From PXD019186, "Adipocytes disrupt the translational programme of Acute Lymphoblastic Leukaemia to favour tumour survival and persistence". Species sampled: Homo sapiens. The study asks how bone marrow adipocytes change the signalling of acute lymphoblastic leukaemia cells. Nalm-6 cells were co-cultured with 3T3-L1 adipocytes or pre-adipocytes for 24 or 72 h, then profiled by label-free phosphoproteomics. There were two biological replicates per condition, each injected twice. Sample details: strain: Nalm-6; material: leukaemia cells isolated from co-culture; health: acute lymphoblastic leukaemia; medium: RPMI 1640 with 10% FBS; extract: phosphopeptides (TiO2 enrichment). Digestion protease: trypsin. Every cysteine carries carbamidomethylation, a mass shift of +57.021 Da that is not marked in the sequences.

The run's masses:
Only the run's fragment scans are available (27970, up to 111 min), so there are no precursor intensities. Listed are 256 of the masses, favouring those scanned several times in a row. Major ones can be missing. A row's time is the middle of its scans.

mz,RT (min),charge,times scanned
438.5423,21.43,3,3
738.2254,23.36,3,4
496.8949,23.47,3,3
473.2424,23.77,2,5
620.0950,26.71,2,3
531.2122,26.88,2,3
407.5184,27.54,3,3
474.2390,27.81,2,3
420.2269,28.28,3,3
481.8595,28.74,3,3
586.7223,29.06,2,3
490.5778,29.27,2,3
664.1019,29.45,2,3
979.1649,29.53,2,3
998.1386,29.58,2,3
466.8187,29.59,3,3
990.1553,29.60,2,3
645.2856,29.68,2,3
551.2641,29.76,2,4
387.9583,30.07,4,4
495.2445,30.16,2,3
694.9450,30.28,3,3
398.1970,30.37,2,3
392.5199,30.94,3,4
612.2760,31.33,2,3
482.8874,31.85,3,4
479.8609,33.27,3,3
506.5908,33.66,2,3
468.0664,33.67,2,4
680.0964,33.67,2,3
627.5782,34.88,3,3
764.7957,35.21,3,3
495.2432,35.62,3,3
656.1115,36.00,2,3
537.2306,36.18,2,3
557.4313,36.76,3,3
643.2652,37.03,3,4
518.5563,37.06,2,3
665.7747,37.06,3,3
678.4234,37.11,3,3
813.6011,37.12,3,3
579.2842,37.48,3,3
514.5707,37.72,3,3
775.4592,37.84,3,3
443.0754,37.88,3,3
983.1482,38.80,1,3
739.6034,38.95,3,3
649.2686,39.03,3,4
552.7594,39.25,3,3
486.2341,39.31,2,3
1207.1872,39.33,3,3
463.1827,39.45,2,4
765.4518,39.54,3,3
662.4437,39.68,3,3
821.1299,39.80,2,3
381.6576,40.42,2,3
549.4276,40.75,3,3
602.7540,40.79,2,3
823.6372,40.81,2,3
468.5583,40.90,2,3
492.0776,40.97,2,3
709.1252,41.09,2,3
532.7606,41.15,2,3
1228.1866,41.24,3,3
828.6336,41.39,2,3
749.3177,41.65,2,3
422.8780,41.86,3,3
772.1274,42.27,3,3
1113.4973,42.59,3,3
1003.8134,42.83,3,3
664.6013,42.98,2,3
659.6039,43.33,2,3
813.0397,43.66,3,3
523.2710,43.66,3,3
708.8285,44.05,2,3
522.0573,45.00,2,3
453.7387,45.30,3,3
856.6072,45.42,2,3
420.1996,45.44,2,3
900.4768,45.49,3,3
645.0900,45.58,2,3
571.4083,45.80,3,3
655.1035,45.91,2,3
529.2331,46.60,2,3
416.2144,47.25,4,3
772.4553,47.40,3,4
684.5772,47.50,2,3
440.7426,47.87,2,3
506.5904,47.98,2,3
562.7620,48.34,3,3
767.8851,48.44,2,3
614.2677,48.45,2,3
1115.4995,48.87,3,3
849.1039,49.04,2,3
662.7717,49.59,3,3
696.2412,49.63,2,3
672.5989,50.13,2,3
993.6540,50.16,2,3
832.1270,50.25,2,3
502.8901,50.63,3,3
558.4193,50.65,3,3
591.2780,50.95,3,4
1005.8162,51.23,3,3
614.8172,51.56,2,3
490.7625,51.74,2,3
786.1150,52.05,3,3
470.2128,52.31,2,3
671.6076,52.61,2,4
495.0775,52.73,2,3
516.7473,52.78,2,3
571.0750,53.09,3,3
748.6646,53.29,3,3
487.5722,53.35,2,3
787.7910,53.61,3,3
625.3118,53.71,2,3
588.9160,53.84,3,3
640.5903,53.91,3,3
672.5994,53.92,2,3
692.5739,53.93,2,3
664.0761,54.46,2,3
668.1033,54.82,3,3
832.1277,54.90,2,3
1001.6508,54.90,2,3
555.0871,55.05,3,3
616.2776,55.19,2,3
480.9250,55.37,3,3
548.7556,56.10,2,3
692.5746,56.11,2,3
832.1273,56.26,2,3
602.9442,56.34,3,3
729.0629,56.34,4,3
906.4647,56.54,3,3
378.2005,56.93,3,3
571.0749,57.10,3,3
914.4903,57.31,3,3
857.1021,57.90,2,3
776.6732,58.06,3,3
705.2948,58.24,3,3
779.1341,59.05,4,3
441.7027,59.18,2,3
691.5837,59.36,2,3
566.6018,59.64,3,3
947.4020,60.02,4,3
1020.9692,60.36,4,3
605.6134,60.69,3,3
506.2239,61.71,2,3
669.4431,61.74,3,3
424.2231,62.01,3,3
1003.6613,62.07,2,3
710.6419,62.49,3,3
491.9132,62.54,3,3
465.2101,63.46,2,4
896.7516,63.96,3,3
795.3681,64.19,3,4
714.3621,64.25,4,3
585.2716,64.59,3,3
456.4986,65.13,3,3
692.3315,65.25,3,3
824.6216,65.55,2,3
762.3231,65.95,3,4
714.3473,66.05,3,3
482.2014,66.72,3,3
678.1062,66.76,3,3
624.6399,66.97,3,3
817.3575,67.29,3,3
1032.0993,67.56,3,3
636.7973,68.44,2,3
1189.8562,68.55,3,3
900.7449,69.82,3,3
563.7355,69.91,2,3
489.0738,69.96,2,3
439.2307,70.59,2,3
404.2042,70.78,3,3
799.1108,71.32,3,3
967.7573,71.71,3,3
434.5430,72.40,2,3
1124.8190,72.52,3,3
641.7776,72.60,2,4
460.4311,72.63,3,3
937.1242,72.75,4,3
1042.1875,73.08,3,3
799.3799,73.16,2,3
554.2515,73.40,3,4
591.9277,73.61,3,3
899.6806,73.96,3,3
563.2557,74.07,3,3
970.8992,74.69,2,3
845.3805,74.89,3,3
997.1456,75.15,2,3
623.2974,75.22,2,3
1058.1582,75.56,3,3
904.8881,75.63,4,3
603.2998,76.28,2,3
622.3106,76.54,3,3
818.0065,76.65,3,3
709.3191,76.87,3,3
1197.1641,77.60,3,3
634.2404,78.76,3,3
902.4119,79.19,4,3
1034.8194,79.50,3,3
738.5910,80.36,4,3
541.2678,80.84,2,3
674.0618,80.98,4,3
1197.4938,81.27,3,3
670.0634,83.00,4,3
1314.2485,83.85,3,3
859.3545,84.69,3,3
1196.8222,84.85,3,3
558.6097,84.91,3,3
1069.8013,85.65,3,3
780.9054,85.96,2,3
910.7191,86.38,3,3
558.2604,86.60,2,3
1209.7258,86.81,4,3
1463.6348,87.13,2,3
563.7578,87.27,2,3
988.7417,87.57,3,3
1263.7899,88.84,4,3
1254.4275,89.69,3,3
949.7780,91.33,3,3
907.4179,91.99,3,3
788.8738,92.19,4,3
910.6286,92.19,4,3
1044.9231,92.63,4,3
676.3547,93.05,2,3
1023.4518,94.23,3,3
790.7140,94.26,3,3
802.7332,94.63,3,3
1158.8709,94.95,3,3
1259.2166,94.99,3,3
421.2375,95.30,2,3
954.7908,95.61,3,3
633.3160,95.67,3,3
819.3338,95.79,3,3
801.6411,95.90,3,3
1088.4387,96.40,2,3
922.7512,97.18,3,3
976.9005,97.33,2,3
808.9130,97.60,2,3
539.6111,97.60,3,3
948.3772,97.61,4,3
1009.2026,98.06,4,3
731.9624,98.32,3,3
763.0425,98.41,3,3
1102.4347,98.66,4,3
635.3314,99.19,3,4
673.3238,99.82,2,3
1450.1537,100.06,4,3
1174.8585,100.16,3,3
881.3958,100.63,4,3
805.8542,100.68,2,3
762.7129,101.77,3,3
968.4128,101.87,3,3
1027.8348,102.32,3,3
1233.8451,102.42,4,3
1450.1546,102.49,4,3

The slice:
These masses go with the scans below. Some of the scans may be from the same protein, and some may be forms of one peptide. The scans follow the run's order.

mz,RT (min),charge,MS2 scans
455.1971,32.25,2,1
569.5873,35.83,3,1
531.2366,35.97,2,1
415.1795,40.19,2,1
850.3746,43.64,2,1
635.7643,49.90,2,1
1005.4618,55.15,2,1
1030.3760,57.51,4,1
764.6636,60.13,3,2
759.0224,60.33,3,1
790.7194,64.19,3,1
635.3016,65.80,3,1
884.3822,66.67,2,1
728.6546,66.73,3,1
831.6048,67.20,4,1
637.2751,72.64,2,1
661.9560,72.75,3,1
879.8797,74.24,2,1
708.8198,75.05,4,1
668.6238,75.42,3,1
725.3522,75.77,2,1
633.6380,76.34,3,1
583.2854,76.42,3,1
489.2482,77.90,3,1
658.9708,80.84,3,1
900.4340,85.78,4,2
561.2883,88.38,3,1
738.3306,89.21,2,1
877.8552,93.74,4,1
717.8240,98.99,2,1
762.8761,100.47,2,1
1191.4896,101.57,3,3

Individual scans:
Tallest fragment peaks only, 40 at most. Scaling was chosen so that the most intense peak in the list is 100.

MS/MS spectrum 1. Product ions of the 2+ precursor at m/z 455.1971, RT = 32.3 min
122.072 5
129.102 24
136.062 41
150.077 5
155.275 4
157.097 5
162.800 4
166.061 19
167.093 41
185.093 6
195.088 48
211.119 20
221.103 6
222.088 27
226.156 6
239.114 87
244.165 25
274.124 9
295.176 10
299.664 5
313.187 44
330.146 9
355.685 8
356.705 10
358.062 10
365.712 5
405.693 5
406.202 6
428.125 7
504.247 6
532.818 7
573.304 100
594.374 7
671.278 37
Fragment ions:
- 244.165: y2
- 671.278: y5
- 239.114: b2
- 129.102: y1-H2O
- 226.156: y2-H2O
- 313.187: y3-H3PO4
- 573.304: y5-H3PO4
- 355.685: y6-H3PO4++
- 221.103: b2-H2O
- 211.119: a2
- 406.202: parent-H3PO4++
- 428.125: int(PYS[+79.9663])
Best hit: THPYS[+79.9663]PK (confidence 90%)

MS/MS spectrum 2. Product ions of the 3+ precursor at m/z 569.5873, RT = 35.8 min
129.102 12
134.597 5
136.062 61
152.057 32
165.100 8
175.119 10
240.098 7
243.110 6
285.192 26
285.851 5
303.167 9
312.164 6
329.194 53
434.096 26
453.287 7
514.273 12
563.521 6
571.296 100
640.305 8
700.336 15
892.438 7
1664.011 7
Fragment ions:
- 175.119: y1
- 329.194: y3
- 165.100: y3++
- 514.273: y5
- 571.296: y6
- 700.336: y7
- 285.192: b3
- 453.287: b5
- 312.164: y3-NH3
- 243.110: int(AGN)
Best hit: KGVPAGNS[+79.9663]DTEGGQPGR (confidence 70%) / KGVPAGNSDT[+79.9663]EGGQPGR (confidence 15%)

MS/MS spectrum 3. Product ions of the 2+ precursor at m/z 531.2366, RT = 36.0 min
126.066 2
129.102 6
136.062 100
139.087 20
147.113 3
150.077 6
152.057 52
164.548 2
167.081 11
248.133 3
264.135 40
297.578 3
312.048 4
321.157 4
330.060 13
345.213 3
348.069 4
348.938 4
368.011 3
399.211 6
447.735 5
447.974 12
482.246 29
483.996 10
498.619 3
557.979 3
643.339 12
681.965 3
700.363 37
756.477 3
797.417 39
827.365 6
Fragment ions:
- 147.113: y1
- 643.339: y7
- 700.363: y8
- 797.417: y9
- 399.211: y9++
- 447.735: y10++
- 129.102: y1-H2O
- 167.081: b2-H3PO4
- 264.135: b3-H3PO4
- 321.157: b4-H3PO4
- 482.246: parent-H3PO4++
Best hit: S[+79.9663]PPGPAGSSPK (confidence 99%)

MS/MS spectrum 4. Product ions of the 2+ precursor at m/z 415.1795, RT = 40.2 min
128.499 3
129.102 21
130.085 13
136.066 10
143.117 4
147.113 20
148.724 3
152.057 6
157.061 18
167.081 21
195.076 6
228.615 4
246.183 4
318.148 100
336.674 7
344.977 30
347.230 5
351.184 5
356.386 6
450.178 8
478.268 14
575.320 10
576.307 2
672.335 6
Fragment ions:
- 147.113: y1
- 246.183: y2
- 347.230: y3
- 478.268: y4
- 575.320: y5
- 129.102: y1-H2O
- 130.085: y1-NH3
- 157.061: b2-H3PO4
Best hit: SS[+79.9663]PMTVK (confidence 85%) / S[+79.9663]SPMTVK (confidence 15%)

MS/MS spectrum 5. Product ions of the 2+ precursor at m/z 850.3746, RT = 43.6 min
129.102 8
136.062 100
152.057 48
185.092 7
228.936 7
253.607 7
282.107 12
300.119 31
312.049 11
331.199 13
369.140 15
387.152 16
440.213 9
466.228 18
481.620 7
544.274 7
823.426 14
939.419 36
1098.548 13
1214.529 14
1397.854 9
Fragment ions:
- 331.199: y3
- 939.419: y9
- 1214.529: y12
- 185.092: b2
- 300.119: b3
- 387.152: b4
- 129.102: y1-H2O
- 282.107: b3-H2O
- 369.140: b4-H2O
Best hit: PSDSVSSTPAATST[+79.9663]PSK (confidence 50%) / PSDSVSSTPAATS[+79.9663]TPSK (confidence 25%) / PSDSVSSTPAAT[+79.9663]STPSK (confidence 10%)

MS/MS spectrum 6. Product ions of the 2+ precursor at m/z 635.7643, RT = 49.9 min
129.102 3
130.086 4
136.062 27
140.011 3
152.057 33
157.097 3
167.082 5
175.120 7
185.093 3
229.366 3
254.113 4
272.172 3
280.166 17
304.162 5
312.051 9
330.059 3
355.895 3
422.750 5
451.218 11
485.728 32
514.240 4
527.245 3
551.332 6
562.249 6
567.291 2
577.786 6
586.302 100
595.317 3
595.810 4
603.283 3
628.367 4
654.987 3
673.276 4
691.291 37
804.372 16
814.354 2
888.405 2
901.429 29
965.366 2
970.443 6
Fragment ions:
- 175.120: y1
- 304.162: y2
- 562.249: y4
- 691.291: y5
- 804.372: y6
- 901.429: y7
- 451.218: y7++
- 673.276: y5-H2O
- 970.443: y8-H3PO4
- 485.728: y8-H3PO4++
- 185.093: b2-H2O
Best hit: TTS[+79.9663]PLEEEER (confidence 90%) / TT[+79.9663]SPLEEEER (confidence 5%)

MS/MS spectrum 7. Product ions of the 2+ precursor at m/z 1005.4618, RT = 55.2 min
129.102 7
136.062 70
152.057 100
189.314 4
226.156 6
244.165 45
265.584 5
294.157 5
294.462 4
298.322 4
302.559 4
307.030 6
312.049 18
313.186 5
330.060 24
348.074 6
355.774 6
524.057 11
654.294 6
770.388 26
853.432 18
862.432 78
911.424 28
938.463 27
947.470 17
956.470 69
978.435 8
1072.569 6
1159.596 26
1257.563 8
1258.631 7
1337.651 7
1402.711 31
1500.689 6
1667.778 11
Fragment ions:
- 244.165: y2
- 1257.563: y12
- 1500.689: y15
- 911.424: y18++
- 654.294: b7
- 129.102: y1-H2O
- 226.156: y2-H2O
- 313.186: y3-H3PO4
- 1072.569: y11-H3PO4
- 1159.596: y12-H3PO4
- 1402.711: y15-H3PO4
- 770.388: y16-H3PO4++
- 862.432: y18-H3PO4++
- 956.470: parent-H3PO4++
Best hit: STPSHGSVSSLNSTGSLS[+79.9663]PK (confidence 80%)

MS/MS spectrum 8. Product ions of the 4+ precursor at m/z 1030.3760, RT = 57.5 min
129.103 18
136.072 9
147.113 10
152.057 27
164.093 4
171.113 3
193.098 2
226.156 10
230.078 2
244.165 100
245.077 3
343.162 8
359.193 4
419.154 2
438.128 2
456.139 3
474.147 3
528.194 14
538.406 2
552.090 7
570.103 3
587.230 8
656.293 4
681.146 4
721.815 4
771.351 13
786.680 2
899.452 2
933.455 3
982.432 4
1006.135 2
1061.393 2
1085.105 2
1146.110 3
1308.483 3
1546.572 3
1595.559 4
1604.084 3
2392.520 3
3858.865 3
Fragment ions:
- 147.113: y1
- 244.165: y2
- 359.193: y3
- 771.351: y7
- 899.452: y8
- 171.113: b2
- 343.162: b4
- 587.230: b6
- 129.103: y1-H2O
- 226.156: y2-H2O
- 656.293: y6-H2O
- 721.815: y13-H3PO4++
- 230.078: int(GGD)
- 245.077: int(DE)
- 528.194: int(PEADD)
Best hit: LGGDEDGYEEEEDENSRQS[+79.9663]EDDDS[+79.9663]ETEKPEADDPK (confidence 25%) / LGGDEDGYEEEEDENS[+79.9663]RQSEDDDS[+79.9663]ETEKPEADDPK (confidence 20%) / LGGDEDGY[+79.9663]EEEEDENSRQSEDDDS[+79.9663]ETEKPEADDPK (confidence 10%) / LGGDEDGYEEEEDENSRQS[+79.9663]EDDDSET[+79.9663]EKPEADDPK (confidence 10%)

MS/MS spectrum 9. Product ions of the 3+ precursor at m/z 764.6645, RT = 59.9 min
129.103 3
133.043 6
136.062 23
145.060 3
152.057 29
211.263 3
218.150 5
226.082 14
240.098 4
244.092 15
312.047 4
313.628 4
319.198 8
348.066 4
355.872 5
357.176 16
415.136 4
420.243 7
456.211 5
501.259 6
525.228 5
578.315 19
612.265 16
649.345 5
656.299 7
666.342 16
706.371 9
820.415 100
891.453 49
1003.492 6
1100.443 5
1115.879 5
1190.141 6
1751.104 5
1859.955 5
Fragment ions:
- 218.150: y2
- 319.198: y3
- 420.243: y4
- 578.315: y6
- 649.345: y7
- 706.371: y8
- 820.415: y10
- 891.453: y11
- 129.103: y1-H2O
- 501.259: y12-H2O++
- 244.092: b3-H2O
- 357.176: b4-H2O
- 145.060: int(SG)
- 133.043: imm. C(cam)
Best hit: SSSISGEICGS[+79.9663]QQAGGGAGTTTAK (confidence 25%) / SSS[+79.9663]ISGEICGSQQAGGGAGTTTAK (confidence 20%) / SS[+79.9663]SISGEICGSQQAGGGAGTTTAK (confidence 20%) / S[+79.9663]SSISGEICGSQQAGGGAGTTTAK (confidence 15%)

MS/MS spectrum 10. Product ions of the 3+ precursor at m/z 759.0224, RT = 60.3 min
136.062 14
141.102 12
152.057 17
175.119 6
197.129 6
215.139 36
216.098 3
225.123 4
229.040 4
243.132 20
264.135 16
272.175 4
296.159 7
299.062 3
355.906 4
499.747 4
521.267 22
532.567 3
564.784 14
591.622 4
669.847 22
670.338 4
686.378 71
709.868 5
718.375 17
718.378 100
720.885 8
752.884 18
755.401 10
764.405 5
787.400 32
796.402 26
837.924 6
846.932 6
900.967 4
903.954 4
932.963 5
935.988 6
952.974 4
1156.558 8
Fragment ions:
- 175.119: y1
- 521.267: y9++
- 564.784: y10++
- 669.847: y12++
- 718.378: y13++
- 243.132: b2
- 686.378: y13-CH4SO++
- 709.868: y13-NH3++
- 752.884: y14-H3PO4++
- 796.402: y15-H3PO4++
- 846.932: y16-H3PO4++
- 903.954: y17-H3PO4++
- 225.123: b2-H2O
- 296.159: b3-H2O
- 215.139: a2
- 216.098: int(NT)
Best hit: ELAGNTSS[+79.9663]PPLSPGRPSPM[+15.9949]QR (confidence 98%)

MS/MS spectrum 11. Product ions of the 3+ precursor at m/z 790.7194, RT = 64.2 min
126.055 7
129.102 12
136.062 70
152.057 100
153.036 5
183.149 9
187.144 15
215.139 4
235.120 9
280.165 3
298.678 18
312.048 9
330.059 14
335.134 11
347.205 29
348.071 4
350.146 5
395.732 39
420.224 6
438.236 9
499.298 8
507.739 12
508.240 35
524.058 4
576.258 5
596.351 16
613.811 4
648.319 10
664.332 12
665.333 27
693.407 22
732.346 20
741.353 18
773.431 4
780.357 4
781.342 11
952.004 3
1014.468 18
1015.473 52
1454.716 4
Fragment ions:
- 499.298: y5
- 596.351: y6
- 298.678: y6++
- 693.407: y7
- 347.205: y7++
- 395.732: y8++
- 215.139: b2
- 773.431: y8-NH3
- 187.144: a2
Best hit: TLSS[+79.9663]PSNRPSGETSVPPPPAVGR (confidence 30%) / TLS[+79.9663]SPSNRPSGETSVPPPPAVGR (confidence 10%) / TLSSPSNRPSGET[+79.9663]SVPPPPAVGR (confidence 5%) / TLSSPSNRPSGETS[+79.9663]VPPPPAVGR (confidence 5%)

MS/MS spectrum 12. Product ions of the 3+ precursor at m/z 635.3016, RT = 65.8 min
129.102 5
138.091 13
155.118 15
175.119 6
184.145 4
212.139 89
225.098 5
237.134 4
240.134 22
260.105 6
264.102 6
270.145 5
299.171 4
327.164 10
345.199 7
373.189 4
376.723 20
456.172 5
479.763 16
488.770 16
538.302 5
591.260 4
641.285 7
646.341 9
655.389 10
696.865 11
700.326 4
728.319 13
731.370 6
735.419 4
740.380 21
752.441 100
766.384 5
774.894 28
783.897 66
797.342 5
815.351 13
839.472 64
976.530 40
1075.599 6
Fragment ions:
- 175.119: y1
- 655.389: y6
- 752.441: y7
- 376.723: y7++
- 839.472: y8
- 976.530: y9
- 488.770: y9++
- 1075.599: y10
- 538.302: y10++
- 646.341: y12++
- 696.865: y13++
- 740.380: y14++
- 783.897: y15++
- 735.419: y7-NH3
- 479.763: y9-H2O++
- 731.370: y14-H2O++
- 774.894: y15-H2O++
- 240.134: b3-H3PO4
- 327.164: b4-H3PO4
- 225.098: int(HS)
- 237.134: int(VH)
Best hit: GS[+79.9663]ISSTSEVHSPPNVGLR (confidence 75%) / GSIS[+79.9663]STSEVHSPPNVGLR (confidence 20%)

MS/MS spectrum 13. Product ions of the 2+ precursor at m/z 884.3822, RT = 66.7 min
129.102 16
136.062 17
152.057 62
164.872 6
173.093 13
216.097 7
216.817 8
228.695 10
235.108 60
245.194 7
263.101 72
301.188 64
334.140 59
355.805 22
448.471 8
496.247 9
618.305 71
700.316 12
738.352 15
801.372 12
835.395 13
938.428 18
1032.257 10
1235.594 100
Fragment ions:
- 301.188: y3
- 263.101: b2
- 334.140: b3
- 129.102: y1-H2O
- 700.316: y7-H3PO4
- 801.372: y8-H3PO4
- 938.428: y9-H3PO4
- 1235.594: y12-H3PO4
- 618.305: y12-H3PO4++
- 235.108: a2
- 835.395: parent-H3PO4++
- 173.093: int(AT)
Best hit: DFATPSLHTSDQS[+79.9663]PGK (confidence 60%) / DFATPSLHTS[+79.9663]DQSPGK (confidence 20%) / DFATPSLHT[+79.9663]SDQSPGK (confidence 5%)

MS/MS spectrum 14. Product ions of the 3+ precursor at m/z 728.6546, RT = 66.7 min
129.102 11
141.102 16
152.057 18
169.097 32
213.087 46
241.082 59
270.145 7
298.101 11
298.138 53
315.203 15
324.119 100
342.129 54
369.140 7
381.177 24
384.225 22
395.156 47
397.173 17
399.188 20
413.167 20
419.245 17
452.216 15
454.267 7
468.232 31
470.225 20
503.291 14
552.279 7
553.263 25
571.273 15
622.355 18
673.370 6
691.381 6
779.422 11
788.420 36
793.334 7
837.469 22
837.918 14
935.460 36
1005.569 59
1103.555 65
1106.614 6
Fragment ions:
- 315.203: y3
- 935.460: y8
- 468.232: y8++
- 1103.555: y10
- 552.279: y10++
- 129.102: y1-H2O
- 384.225: y4-H3PO4
- 419.245: y8-H3PO4++
- 1005.569: y10-H3PO4
- 503.291: y10-H3PO4++
- 1106.614: y11-H3PO4
- 788.420: y16-H3PO4++
- 241.082: b2-H3PO4
- 342.129: b3-H3PO4
- 413.167: b4-H3PO4
- 141.102: int(AP-CO)
- 169.097: int(AP)
- 270.145: int(TAP)
- 298.138: int(PAE)
- 399.188: int(ETAP)
- 454.267: int(PVEK)
- 470.225: int(PAETA)
- 571.273: int(PAETAT)
- 622.355: int(PAPVEK)
Best hit: [+42.0106]-S[+79.9663]ETAPAETATPAPVEKS[+79.9663]PAK (confidence 65%) / [+42.0106]-SET[+79.9663]APAETATPAPVEKS[+79.9663]PAK (confidence 20%)

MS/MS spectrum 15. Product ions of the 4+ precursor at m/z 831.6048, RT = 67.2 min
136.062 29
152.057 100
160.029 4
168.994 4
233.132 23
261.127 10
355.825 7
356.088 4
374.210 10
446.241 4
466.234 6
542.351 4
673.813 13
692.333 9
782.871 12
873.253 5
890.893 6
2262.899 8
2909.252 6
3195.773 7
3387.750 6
Fragment ions:
- 692.333: y7
- 261.127: b2
- 374.210: b3
- 782.871: b16-H3PO4++
- 233.132: a2
Best hit: M[+15.9949]LLAAGS[+79.9663]AASGNNHRDDDTASVTS[+79.9663]LNSSATGR (confidence 5%) / M[+15.9949]LLAAGSAAS[+79.9663]GNNHRDDDTASVTS[+79.9663]LNSSATGR (confidence 5%) / M[+15.9949]LLAAGS[+79.9663]AASGNNHRDDDTAS[+79.9663]VTSLNSSATGR (confidence 5%) / M[+15.9949]LLAAGSAAS[+79.9663]GNNHRDDDTAS[+79.9663]VTSLNSSATGR (confidence 5%)

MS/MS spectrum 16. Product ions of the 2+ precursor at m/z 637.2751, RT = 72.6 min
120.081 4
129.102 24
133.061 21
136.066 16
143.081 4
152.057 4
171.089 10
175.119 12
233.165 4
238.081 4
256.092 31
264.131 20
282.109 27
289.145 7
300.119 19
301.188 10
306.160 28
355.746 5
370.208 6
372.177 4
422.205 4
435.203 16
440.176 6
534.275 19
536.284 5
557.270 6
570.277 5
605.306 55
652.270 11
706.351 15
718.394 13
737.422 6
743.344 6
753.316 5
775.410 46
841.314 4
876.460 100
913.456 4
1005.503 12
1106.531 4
Fragment ions:
- 175.119: y1
- 306.160: y2
- 435.203: y3
- 534.275: y4
- 605.306: y5
- 718.394: y6
- 775.410: y7
- 876.460: y8
- 1005.503: y9
- 300.119: b3-H3PO4
Best hit: S[+79.9663]TETGIAVEMR (confidence 60%) / ST[+79.9663]ETGIAVEMR (confidence 35%)

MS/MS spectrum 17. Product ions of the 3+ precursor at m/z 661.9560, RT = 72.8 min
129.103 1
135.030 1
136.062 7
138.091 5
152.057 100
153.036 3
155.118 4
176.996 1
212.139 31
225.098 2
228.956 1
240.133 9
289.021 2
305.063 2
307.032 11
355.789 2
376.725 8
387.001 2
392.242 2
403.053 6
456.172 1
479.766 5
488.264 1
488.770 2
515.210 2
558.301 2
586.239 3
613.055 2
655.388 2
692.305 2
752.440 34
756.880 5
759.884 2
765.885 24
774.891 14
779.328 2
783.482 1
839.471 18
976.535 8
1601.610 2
Fragment ions:
- 655.388: y6
- 752.440: y7
- 376.725: y7++
- 839.471: y8
- 976.535: y9
- 488.770: y9++
- 479.766: y9-H2O++
- 774.891: y15-H3PO4++
- 240.133: b3-H3PO4
Best hit: GS[+79.9663]ISS[+79.9663]TSEVHSPPNVGLR (confidence 35%) / GS[+79.9663]IS[+79.9663]STSEVHSPPNVGLR (confidence 20%) / GS[+79.9663]ISSTS[+79.9663]EVHSPPNVGLR (confidence 15%) / GS[+79.9663]ISST[+79.9663]SEVHSPPNVGLR (confidence 10%)

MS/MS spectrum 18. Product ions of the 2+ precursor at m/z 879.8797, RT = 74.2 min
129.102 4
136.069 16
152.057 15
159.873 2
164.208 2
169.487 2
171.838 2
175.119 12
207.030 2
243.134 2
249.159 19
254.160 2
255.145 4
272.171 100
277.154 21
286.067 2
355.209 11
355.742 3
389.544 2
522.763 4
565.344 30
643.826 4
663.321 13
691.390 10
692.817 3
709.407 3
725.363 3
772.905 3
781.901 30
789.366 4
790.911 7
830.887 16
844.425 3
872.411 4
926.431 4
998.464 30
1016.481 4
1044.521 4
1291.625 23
Fragment ions:
- 175.119: y1
- 272.171: y2
- 663.321: y5
- 277.154: b2
- 872.411: b7
- 254.160: y2-H2O
- 255.145: y2-NH3
- 355.209: y3-H3PO4
- 565.344: y5-H3PO4
- 789.366: y7-H3PO4
- 926.431: y8-H3PO4
- 692.817: y12-H3PO4++
- 998.464: b9-H3PO4
- 249.159: a2
- 830.887: parent-H3PO4++
- 243.134: int(LE)
Best hit: IYLESEHGS[+79.9663]PLT[+79.9663]PR (confidence 99%)

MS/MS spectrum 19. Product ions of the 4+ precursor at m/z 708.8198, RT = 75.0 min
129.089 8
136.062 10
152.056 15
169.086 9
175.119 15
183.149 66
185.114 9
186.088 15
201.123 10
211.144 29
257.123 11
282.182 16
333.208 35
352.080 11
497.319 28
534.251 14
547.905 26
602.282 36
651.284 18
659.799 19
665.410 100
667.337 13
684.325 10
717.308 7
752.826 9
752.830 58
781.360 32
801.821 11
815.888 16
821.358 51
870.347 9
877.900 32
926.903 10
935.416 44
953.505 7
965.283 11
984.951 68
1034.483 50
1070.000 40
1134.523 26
Fragment ions:
- 175.119: y1
- 534.251: y4
- 801.821: y13++
- 870.347: y14++
- 211.144: b2
- 282.182: b3
- 667.337: b7
- 602.282: y10-H3PO4++
- 659.799: y11-H3PO4++
- 717.308: y12-H3PO4++
- 752.830: y13-H3PO4++
- 821.358: y14-H3PO4++
- 877.900: y15-H3PO4++
- 935.416: y16-H3PO4++
- 984.951: y17-H3PO4++
- 1034.483: y18-H3PO4++
- 1070.000: y19-H3PO4++
- 1134.523: y20-H3PO4++
- 183.149: a2
- 684.325: parent-H3PO4++++
- 186.088: int(GQ)
- 257.123: int(AGQ)
Best hit: PLAGQEAVVDLHADDSRIS[+79.9663]EDETER (confidence 90%) / PLAGQEAVVDLHADDS[+79.9663]RISEDETER (confidence 5%)

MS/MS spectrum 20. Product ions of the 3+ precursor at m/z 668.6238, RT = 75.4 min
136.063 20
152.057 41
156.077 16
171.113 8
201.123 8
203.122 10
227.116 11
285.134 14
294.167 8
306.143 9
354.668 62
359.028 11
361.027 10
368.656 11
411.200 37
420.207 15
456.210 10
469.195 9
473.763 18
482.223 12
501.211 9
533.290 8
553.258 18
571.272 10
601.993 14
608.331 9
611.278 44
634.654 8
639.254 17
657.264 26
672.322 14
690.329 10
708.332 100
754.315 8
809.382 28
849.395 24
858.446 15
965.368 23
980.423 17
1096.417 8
Fragment ions:
- 156.077: y1
- 227.116: y2
- 611.278: y6
- 306.143: y6++
- 708.332: y7
- 354.668: y7++
- 809.382: y8
- 285.134: b2
- 501.211: b4
- 965.368: b8
- 1096.417: b9
- 657.264: b6-H3PO4
- 754.315: b7-H3PO4
- 201.123: int(VT)
- 456.210: int(PSAEA)
- 482.223: int(PPSAE)
- 553.258: int(PPSAEA)
Best hit: FHDTSS[+79.9663]PLMVTPPSAEAH (confidence 70%) / FHDTS[+79.9663]SPLMVTPPSAEAH (confidence 30%)

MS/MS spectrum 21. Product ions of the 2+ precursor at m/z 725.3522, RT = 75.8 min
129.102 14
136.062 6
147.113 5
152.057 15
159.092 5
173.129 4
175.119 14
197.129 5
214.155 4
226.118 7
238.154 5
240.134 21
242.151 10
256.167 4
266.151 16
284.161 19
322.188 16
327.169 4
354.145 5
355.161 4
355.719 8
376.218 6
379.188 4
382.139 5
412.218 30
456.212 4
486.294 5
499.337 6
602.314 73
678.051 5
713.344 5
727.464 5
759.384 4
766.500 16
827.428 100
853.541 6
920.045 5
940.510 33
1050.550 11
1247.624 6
Fragment ions:
- 147.113: y1
- 376.218: y4
- 602.314: y6
- 827.428: y8
- 940.510: y9
- 382.139: b3
- 129.102: y1-H2O
- 713.344: y7-NH3
- 1050.550: y10-H2O
- 284.161: b3-H3PO4
- 412.218: b4-H3PO4
- 354.145: a3
- 214.155: int(LQ-CO)
- 226.118: int(PQ)
- 242.151: int(LQ)
- 355.161: int(QPE)
- 456.212: int(PEGAT)
Best hit: S[+79.9663]TLQLPQPEGATK (confidence 50%) / ST[+79.9663]LQLPQPEGATK (confidence 50%)

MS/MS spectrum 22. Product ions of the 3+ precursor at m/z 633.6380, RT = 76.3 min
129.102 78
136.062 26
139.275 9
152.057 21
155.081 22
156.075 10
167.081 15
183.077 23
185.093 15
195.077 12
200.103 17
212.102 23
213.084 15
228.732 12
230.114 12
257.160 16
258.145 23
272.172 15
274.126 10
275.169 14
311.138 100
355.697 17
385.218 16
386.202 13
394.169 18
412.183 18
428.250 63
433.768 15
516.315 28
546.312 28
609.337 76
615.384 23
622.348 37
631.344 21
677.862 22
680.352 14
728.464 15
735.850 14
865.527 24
Fragment ions:
- 275.169: y2
- 516.315: y4
- 615.384: y5
- 728.464: y6
- 865.527: y7
- 546.312: y9++
- 183.077: b2
- 311.138: b3
- 412.183: b4
- 129.102: y1-H2O
- 257.160: y2-H2O
- 258.145: y2-NH3
- 385.218: y3-H2O
- 386.202: y3-NH3
- 631.344: y11-H3PO4++
- 735.850: y12-NH3++
- 394.169: b4-H2O
- 155.081: a2
- 200.103: int(AQ)
- 212.102: int(QT-H2O)
- 230.114: int(QT)
Best hit: [-17.0265]-QAQTQTS[+79.9663]PEHLVLQQK (confidence 80%) / [-17.0265]-QAQTQT[+79.9663]SPEHLVLQQK (confidence 15%)

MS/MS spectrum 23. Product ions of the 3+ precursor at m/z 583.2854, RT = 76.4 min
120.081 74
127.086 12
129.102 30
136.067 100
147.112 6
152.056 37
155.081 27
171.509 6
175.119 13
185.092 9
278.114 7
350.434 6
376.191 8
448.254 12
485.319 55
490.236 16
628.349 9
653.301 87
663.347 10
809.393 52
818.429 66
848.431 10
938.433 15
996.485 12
Fragment ions:
- 175.119: y1
- 376.191: y3
- 490.236: y4
- 653.301: y5
- 809.393: y7
- 938.433: y8
- 155.081: b2
- 663.347: b7
- 996.485: b10
- 127.086: a2
- 185.092: int(SP)
- 278.114: int(YN)
- 120.081: imm. F
Best hit: GPPQSPVFEGVYNNSR (confidence 99%)

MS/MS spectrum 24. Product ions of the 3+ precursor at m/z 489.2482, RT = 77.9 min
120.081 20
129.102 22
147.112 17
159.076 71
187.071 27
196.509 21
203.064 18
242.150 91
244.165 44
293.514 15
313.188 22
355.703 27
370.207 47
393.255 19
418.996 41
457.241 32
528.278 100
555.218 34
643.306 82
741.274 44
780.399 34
Fragment ions:
- 147.112: y1
- 244.165: y2
- 555.218: y5
- 741.274: y7
- 242.150: b2
- 129.102: y1-H2O
- 313.188: y3-H3PO4
- 370.207: y4-H3PO4
- 457.241: y5-H3PO4
- 528.278: y6-H3PO4
- 643.306: y7-H3PO4
- 159.076: int(AS)
- 187.071: int(DA)
Best hit: IQIVTAVDASGS[+79.9663]PK (confidence 98%)

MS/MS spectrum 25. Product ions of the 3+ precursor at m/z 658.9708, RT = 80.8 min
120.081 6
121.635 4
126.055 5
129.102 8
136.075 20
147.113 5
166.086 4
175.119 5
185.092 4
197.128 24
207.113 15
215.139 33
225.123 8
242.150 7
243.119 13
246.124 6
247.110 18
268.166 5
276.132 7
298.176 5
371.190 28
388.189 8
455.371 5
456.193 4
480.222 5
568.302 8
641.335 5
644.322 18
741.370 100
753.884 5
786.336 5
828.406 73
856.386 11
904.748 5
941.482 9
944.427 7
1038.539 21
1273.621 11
Fragment ions:
- 247.110: y2
- 644.322: y6
- 741.370: y7
- 828.406: y8
- 941.482: y9
- 1038.539: y10
- 568.302: y11++
- 371.190: b4
- 753.884: y15-H3PO4++
- 225.123: b2-H2O
- 856.386: b17-NH3++
- 215.139: a2
- 185.092: int(SP)
- 242.150: int(LAG)
- 298.176: int(PLS)
Best hit: ELAGNTSS[+79.9663]PPLSPGRPSPM (confidence 65%) / ELAGNTS[+79.9663]SPPLSPGRPSPM (confidence 20%) / ELAGNT[+79.9663]SSPPLSPGRPSPM (confidence 5%)

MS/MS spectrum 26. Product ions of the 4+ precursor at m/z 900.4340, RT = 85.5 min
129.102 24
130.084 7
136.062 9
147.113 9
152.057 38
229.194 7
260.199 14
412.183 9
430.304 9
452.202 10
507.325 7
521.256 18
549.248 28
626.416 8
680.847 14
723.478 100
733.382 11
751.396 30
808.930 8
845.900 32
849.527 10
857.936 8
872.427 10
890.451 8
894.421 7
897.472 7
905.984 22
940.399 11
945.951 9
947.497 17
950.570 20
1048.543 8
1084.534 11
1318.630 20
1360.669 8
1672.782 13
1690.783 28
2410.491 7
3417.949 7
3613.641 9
Fragment ions:
- 147.113: y1
- 260.199: y2
- 430.304: y4
- 626.416: y6
- 723.478: y7
- 947.497: y9
- 1048.543: y10
- 1360.669: y13
- 680.847: y13++
- 751.396: b7
- 1690.783: b17
- 845.900: b17++
- 894.421: b18++
- 129.102: y1-H2O
- 130.084: y1-NH3
- 849.527: y9-H3PO4
- 950.570: y10-H3PO4
- 808.930: y16-H3PO4++
- 905.984: y18-H3PO4++
- 945.951: y18-H2O++
- 733.382: b7-H2O
- 1318.630: b14-H2O
- 1672.782: b17-H2O
- 412.183: int(GPEQ)
- 549.248: int(PPPPC)
Best hit: EDKPPLAPSGGTEGPEQPPPPCPSQTGS[+79.9663]PPVGLIK (confidence 90%)

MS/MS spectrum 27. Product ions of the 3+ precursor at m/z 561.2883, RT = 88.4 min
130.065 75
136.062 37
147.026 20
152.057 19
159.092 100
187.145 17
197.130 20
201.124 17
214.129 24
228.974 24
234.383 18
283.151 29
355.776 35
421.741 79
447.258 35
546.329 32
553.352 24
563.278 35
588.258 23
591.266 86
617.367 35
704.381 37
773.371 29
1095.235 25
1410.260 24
Fragment ions:
- 447.258: y4
- 546.329: y5
- 617.367: y6
- 704.381: y7
- 214.129: b2
- 591.266: b5
- 283.151: b3-H3PO4
- 773.371: b7-H2O
- 201.124: int(LS)
- 159.092: imm. W
Best hit: RGS[+79.9663]PLLSWSAVAQTK with an M+1 precursor (confidence 98%)

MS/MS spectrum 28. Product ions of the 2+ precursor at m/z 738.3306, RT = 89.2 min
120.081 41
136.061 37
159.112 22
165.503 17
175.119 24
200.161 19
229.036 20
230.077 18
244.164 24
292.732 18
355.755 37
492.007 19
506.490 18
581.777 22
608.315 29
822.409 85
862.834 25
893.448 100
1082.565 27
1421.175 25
Fragment ions:
- 175.119: y1
- 608.315: y5
- 822.409: y7
- 893.448: y8
- 120.081: imm. F
Best hit: GTSGS[+79.9663]LADVFANTR (confidence 40%) / GTS[+79.9663]GSLADVFANTR (confidence 30%) / GT[+79.9663]SGSLADVFANTR (confidence 20%)

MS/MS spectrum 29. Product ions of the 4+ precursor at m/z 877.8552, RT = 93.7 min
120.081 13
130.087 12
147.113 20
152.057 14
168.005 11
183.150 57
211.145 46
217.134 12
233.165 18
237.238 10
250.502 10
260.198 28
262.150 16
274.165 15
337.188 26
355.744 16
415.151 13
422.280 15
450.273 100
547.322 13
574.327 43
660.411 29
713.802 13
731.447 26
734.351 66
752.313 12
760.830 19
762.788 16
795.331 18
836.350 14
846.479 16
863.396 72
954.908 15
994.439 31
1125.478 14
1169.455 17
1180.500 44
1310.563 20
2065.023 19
Fragment ions:
- 147.113: y1
- 260.198: y2
- 574.327: y5
- 734.351: y6
- 863.396: y7
- 994.439: y8
- 1180.500: y10
- 211.145: b2
- 450.273: b5
- 547.322: b6
- 660.411: b7
- 731.447: b8
- 846.479: b9
- 130.087: y1-NH3
- 183.150: a2
- 422.280: a5
- 337.188: int(PPAA)
Best hit: LPPAAPIADSENNNS[+79.9663]TMAS[+79.9663]ASEGEMECGQELK (confidence 15%) / LPPAAPIADSENNNSTMAS[+79.9663]AS[+79.9663]EGEMECGQELK (confidence 10%) / LPPAAPIADSENNNS[+79.9663]TMASAS[+79.9663]EGEMECGQELK (confidence 10%) / LPPAAPIADSENNNS[+79.9663]T[+79.9663]MASASEGEMECGQELK (confidence 10%)

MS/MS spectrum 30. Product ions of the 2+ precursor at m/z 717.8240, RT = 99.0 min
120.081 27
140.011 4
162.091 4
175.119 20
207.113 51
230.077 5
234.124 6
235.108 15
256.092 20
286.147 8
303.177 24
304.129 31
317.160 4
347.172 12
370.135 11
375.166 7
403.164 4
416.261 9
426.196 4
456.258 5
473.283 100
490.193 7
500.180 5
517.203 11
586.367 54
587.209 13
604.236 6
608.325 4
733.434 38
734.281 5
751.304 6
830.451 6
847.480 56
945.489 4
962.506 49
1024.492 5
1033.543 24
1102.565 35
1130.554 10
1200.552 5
Fragment ions:
- 175.119: y1
- 303.177: y2
- 416.261: y3
- 473.283: y4
- 586.367: y5
- 733.434: y6
- 847.480: y7
- 962.506: y8
- 1033.543: y9
- 235.108: b2
- 286.147: y2-NH3
- 456.258: y4-NH3
- 830.451: y7-NH3
- 1102.565: y10-H3PO4
- 304.129: b3-H3PO4
- 375.166: b4-H3PO4
- 490.193: b5-H3PO4
- 604.236: b6-H3PO4
- 751.304: b7-H3PO4
- 207.113: a2
- 230.077: int(DN)
- 120.081: imm. F
Best hit: SFS[+79.9663]ADNFIGIQR (confidence 99%)

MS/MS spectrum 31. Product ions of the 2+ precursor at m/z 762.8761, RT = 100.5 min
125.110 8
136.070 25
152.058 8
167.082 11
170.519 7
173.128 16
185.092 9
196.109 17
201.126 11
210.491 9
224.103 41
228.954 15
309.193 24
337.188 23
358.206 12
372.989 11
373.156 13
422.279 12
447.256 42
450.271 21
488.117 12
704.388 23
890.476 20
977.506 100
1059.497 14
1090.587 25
Fragment ions:
- 447.256: y4
- 704.388: y7
- 890.476: y8
- 977.506: y9
- 1090.587: y10
- 358.206: y3-H2O
- 224.103: b3-H3PO4
- 337.188: b4-H3PO4
- 450.271: b5-H3PO4
- 173.128: int(LS-CO)
- 201.126: int(LS)
Best hit: GS[+79.9663]PLLSWSAVAQTK (confidence 90%)

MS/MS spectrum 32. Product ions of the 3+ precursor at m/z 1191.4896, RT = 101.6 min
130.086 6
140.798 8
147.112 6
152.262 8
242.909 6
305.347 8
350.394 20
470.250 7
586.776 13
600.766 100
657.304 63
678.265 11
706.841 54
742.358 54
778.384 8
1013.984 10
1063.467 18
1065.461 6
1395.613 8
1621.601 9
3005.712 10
Fragment ions: -
Best hit: unknown

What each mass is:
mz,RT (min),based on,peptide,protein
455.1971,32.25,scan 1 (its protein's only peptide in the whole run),THPYS[+79.9663]PK,USF1 (or a close relative) (rests on one peptide)
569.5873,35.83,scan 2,KGVPAGNS[+79.9663]DTEGGQPGR (site uncertain),ACIN1
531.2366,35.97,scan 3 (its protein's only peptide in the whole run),S[+79.9663]PPGPAGSSPK,ZNF408 (rests on one peptide)
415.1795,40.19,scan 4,SS[+79.9663]PMTVK (site uncertain),BCL11A
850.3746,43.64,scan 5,PSDSVSSTPAATST[+79.9663]PSK (site uncertain),CIZ1
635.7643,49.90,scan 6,TTS[+79.9663]PLEEEER (site uncertain),ACIN1
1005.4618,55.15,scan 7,STPSHGSVSSLNSTGSLS[+79.9663]PK (uncertain),"EPS15L1, if the peptide is right"
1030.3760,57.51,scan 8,LGGDEDGYEEEEDENSRQS[+79.9663]EDDDS[+79.9663]ETEKPEADDPK (only a guess),"SAP30BP, if the peptide is right"
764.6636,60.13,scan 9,SSSISGEICGS[+79.9663]QQAGGGAGTTTAK (only a guess),"RIMS3, if the peptide is right"
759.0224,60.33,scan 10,ELAGNTSS[+79.9663]PPLSPGRPSPM[+15.9949]QR,BCL11A
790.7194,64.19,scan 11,TLSS[+79.9663]PSNRPSGETSVPPPPAVGR (only a guess),"ATXN2L, if the peptide is right"
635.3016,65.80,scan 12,GS[+79.9663]ISSTSEVHSPPNVGLR (site uncertain),PHIP
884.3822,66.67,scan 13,DFATPSLHTSDQS[+79.9663]PGK (site uncertain),RNF213
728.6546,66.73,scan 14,[+42.0106]-S[+79.9663]ETAPAETATPAPVEKS[+79.9663]PAK (site uncertain),H1-5
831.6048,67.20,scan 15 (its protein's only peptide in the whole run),M[+15.9949]LLAAGS[+79.9663]AASGNNHRDDDTASVTS[+79.9663]LNSSATGR (only a guess),"TAF1, if the peptide is right (rests on one peptide)"
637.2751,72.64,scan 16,S[+79.9663]TETGIAVEMR (site uncertain),RIMS3 (or a close relative)
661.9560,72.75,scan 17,GS[+79.9663]ISS[+79.9663]TSEVHSPPNVGLR (site uncertain),PHIP
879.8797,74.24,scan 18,IYLESEHGS[+79.9663]PLT[+79.9663]PR,BCL11A
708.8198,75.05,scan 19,PLAGQEAVVDLHADDSRIS[+79.9663]EDETER (site uncertain),ACIN1
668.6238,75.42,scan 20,FHDTSS[+79.9663]PLMVTPPSAEAH (site uncertain),EPS15L1
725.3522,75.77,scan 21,S[+79.9663]TLQLPQPEGATK (site uncertain),RIMS3
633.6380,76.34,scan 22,[-17.0265]-QAQTQTS[+79.9663]PEHLVLQQK (site uncertain),CIZ1
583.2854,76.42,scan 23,GPPQSPVFEGVYNNSR,ATXN2L
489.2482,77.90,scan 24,IQIVTAVDASGS[+79.9663]PK,NR2C2
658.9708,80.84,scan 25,ELAGNTSS[+79.9663]PPLSPGRPSPM (site uncertain),BCL11A
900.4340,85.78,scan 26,EDKPPLAPSGGTEGPEQPPPPCPSQTGS[+79.9663]PPVGLIK,ATXN2L
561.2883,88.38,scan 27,RGS[+79.9663]PLLSWSAVAQTK with an M+1 precursor,BAHCC1
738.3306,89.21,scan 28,GTSGS[+79.9663]LADVFANTR (site uncertain),DIP2B
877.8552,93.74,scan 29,LPPAAPIADSENNNS[+79.9663]TMAS[+79.9663]ASEGEMECGQELK (only a guess),"RNF213, if the peptide is right"
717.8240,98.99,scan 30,SFS[+79.9663]ADNFIGIQR,CCNYL1
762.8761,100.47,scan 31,GS[+79.9663]PLLSWSAVAQTK,BAHCC1
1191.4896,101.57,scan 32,unassigned,-

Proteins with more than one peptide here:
- Scans 2, 6 and 19: 3 peptides of Apoptotic chromatin condensation inducer in the nucleus (ACIN1, Q9UKV3). These scans cover residues 363-372, 831-847 and 880-904 of its 1341 residues.
- Scans 4, 10, 18 and 25: 4 peptides of BCL11 transcription factor A (BCL11A, Q9H165). These scans cover residues 197-210, 321-341 and 431-437 of its 835 residues.
- Scans 5 and 22: 2 peptides of Cip1-interacting zinc finger protein (CIZ1, Q9ULV3). These scans cover residues 344-359 and 572-588 of its 898 residues.
- Scans 16 and 21: 2 peptides of Regulating synaptic membrane exocytosis protein 3 (RIMS3, Q9UJD0). These scans cover residues 65-77 and 86-96 of its 308 residues. 1 of the peptides could also come from a close relative. Scan 9 may belong here too.
- Scans 23 and 26: 2 peptides of Ataxin-2-like protein (ATXN2L, Q8WWM7). These scans cover residues 107-122 and 607-641 of its 1075 residues. Scan 11 may belong here too.
- Scans 27 and 31: 2 peptides of BAH and coiled-coil domain-containing protein 1 (BAHCC1, Q9P281). These scans cover residues 2122-2136 of its 2639 residues.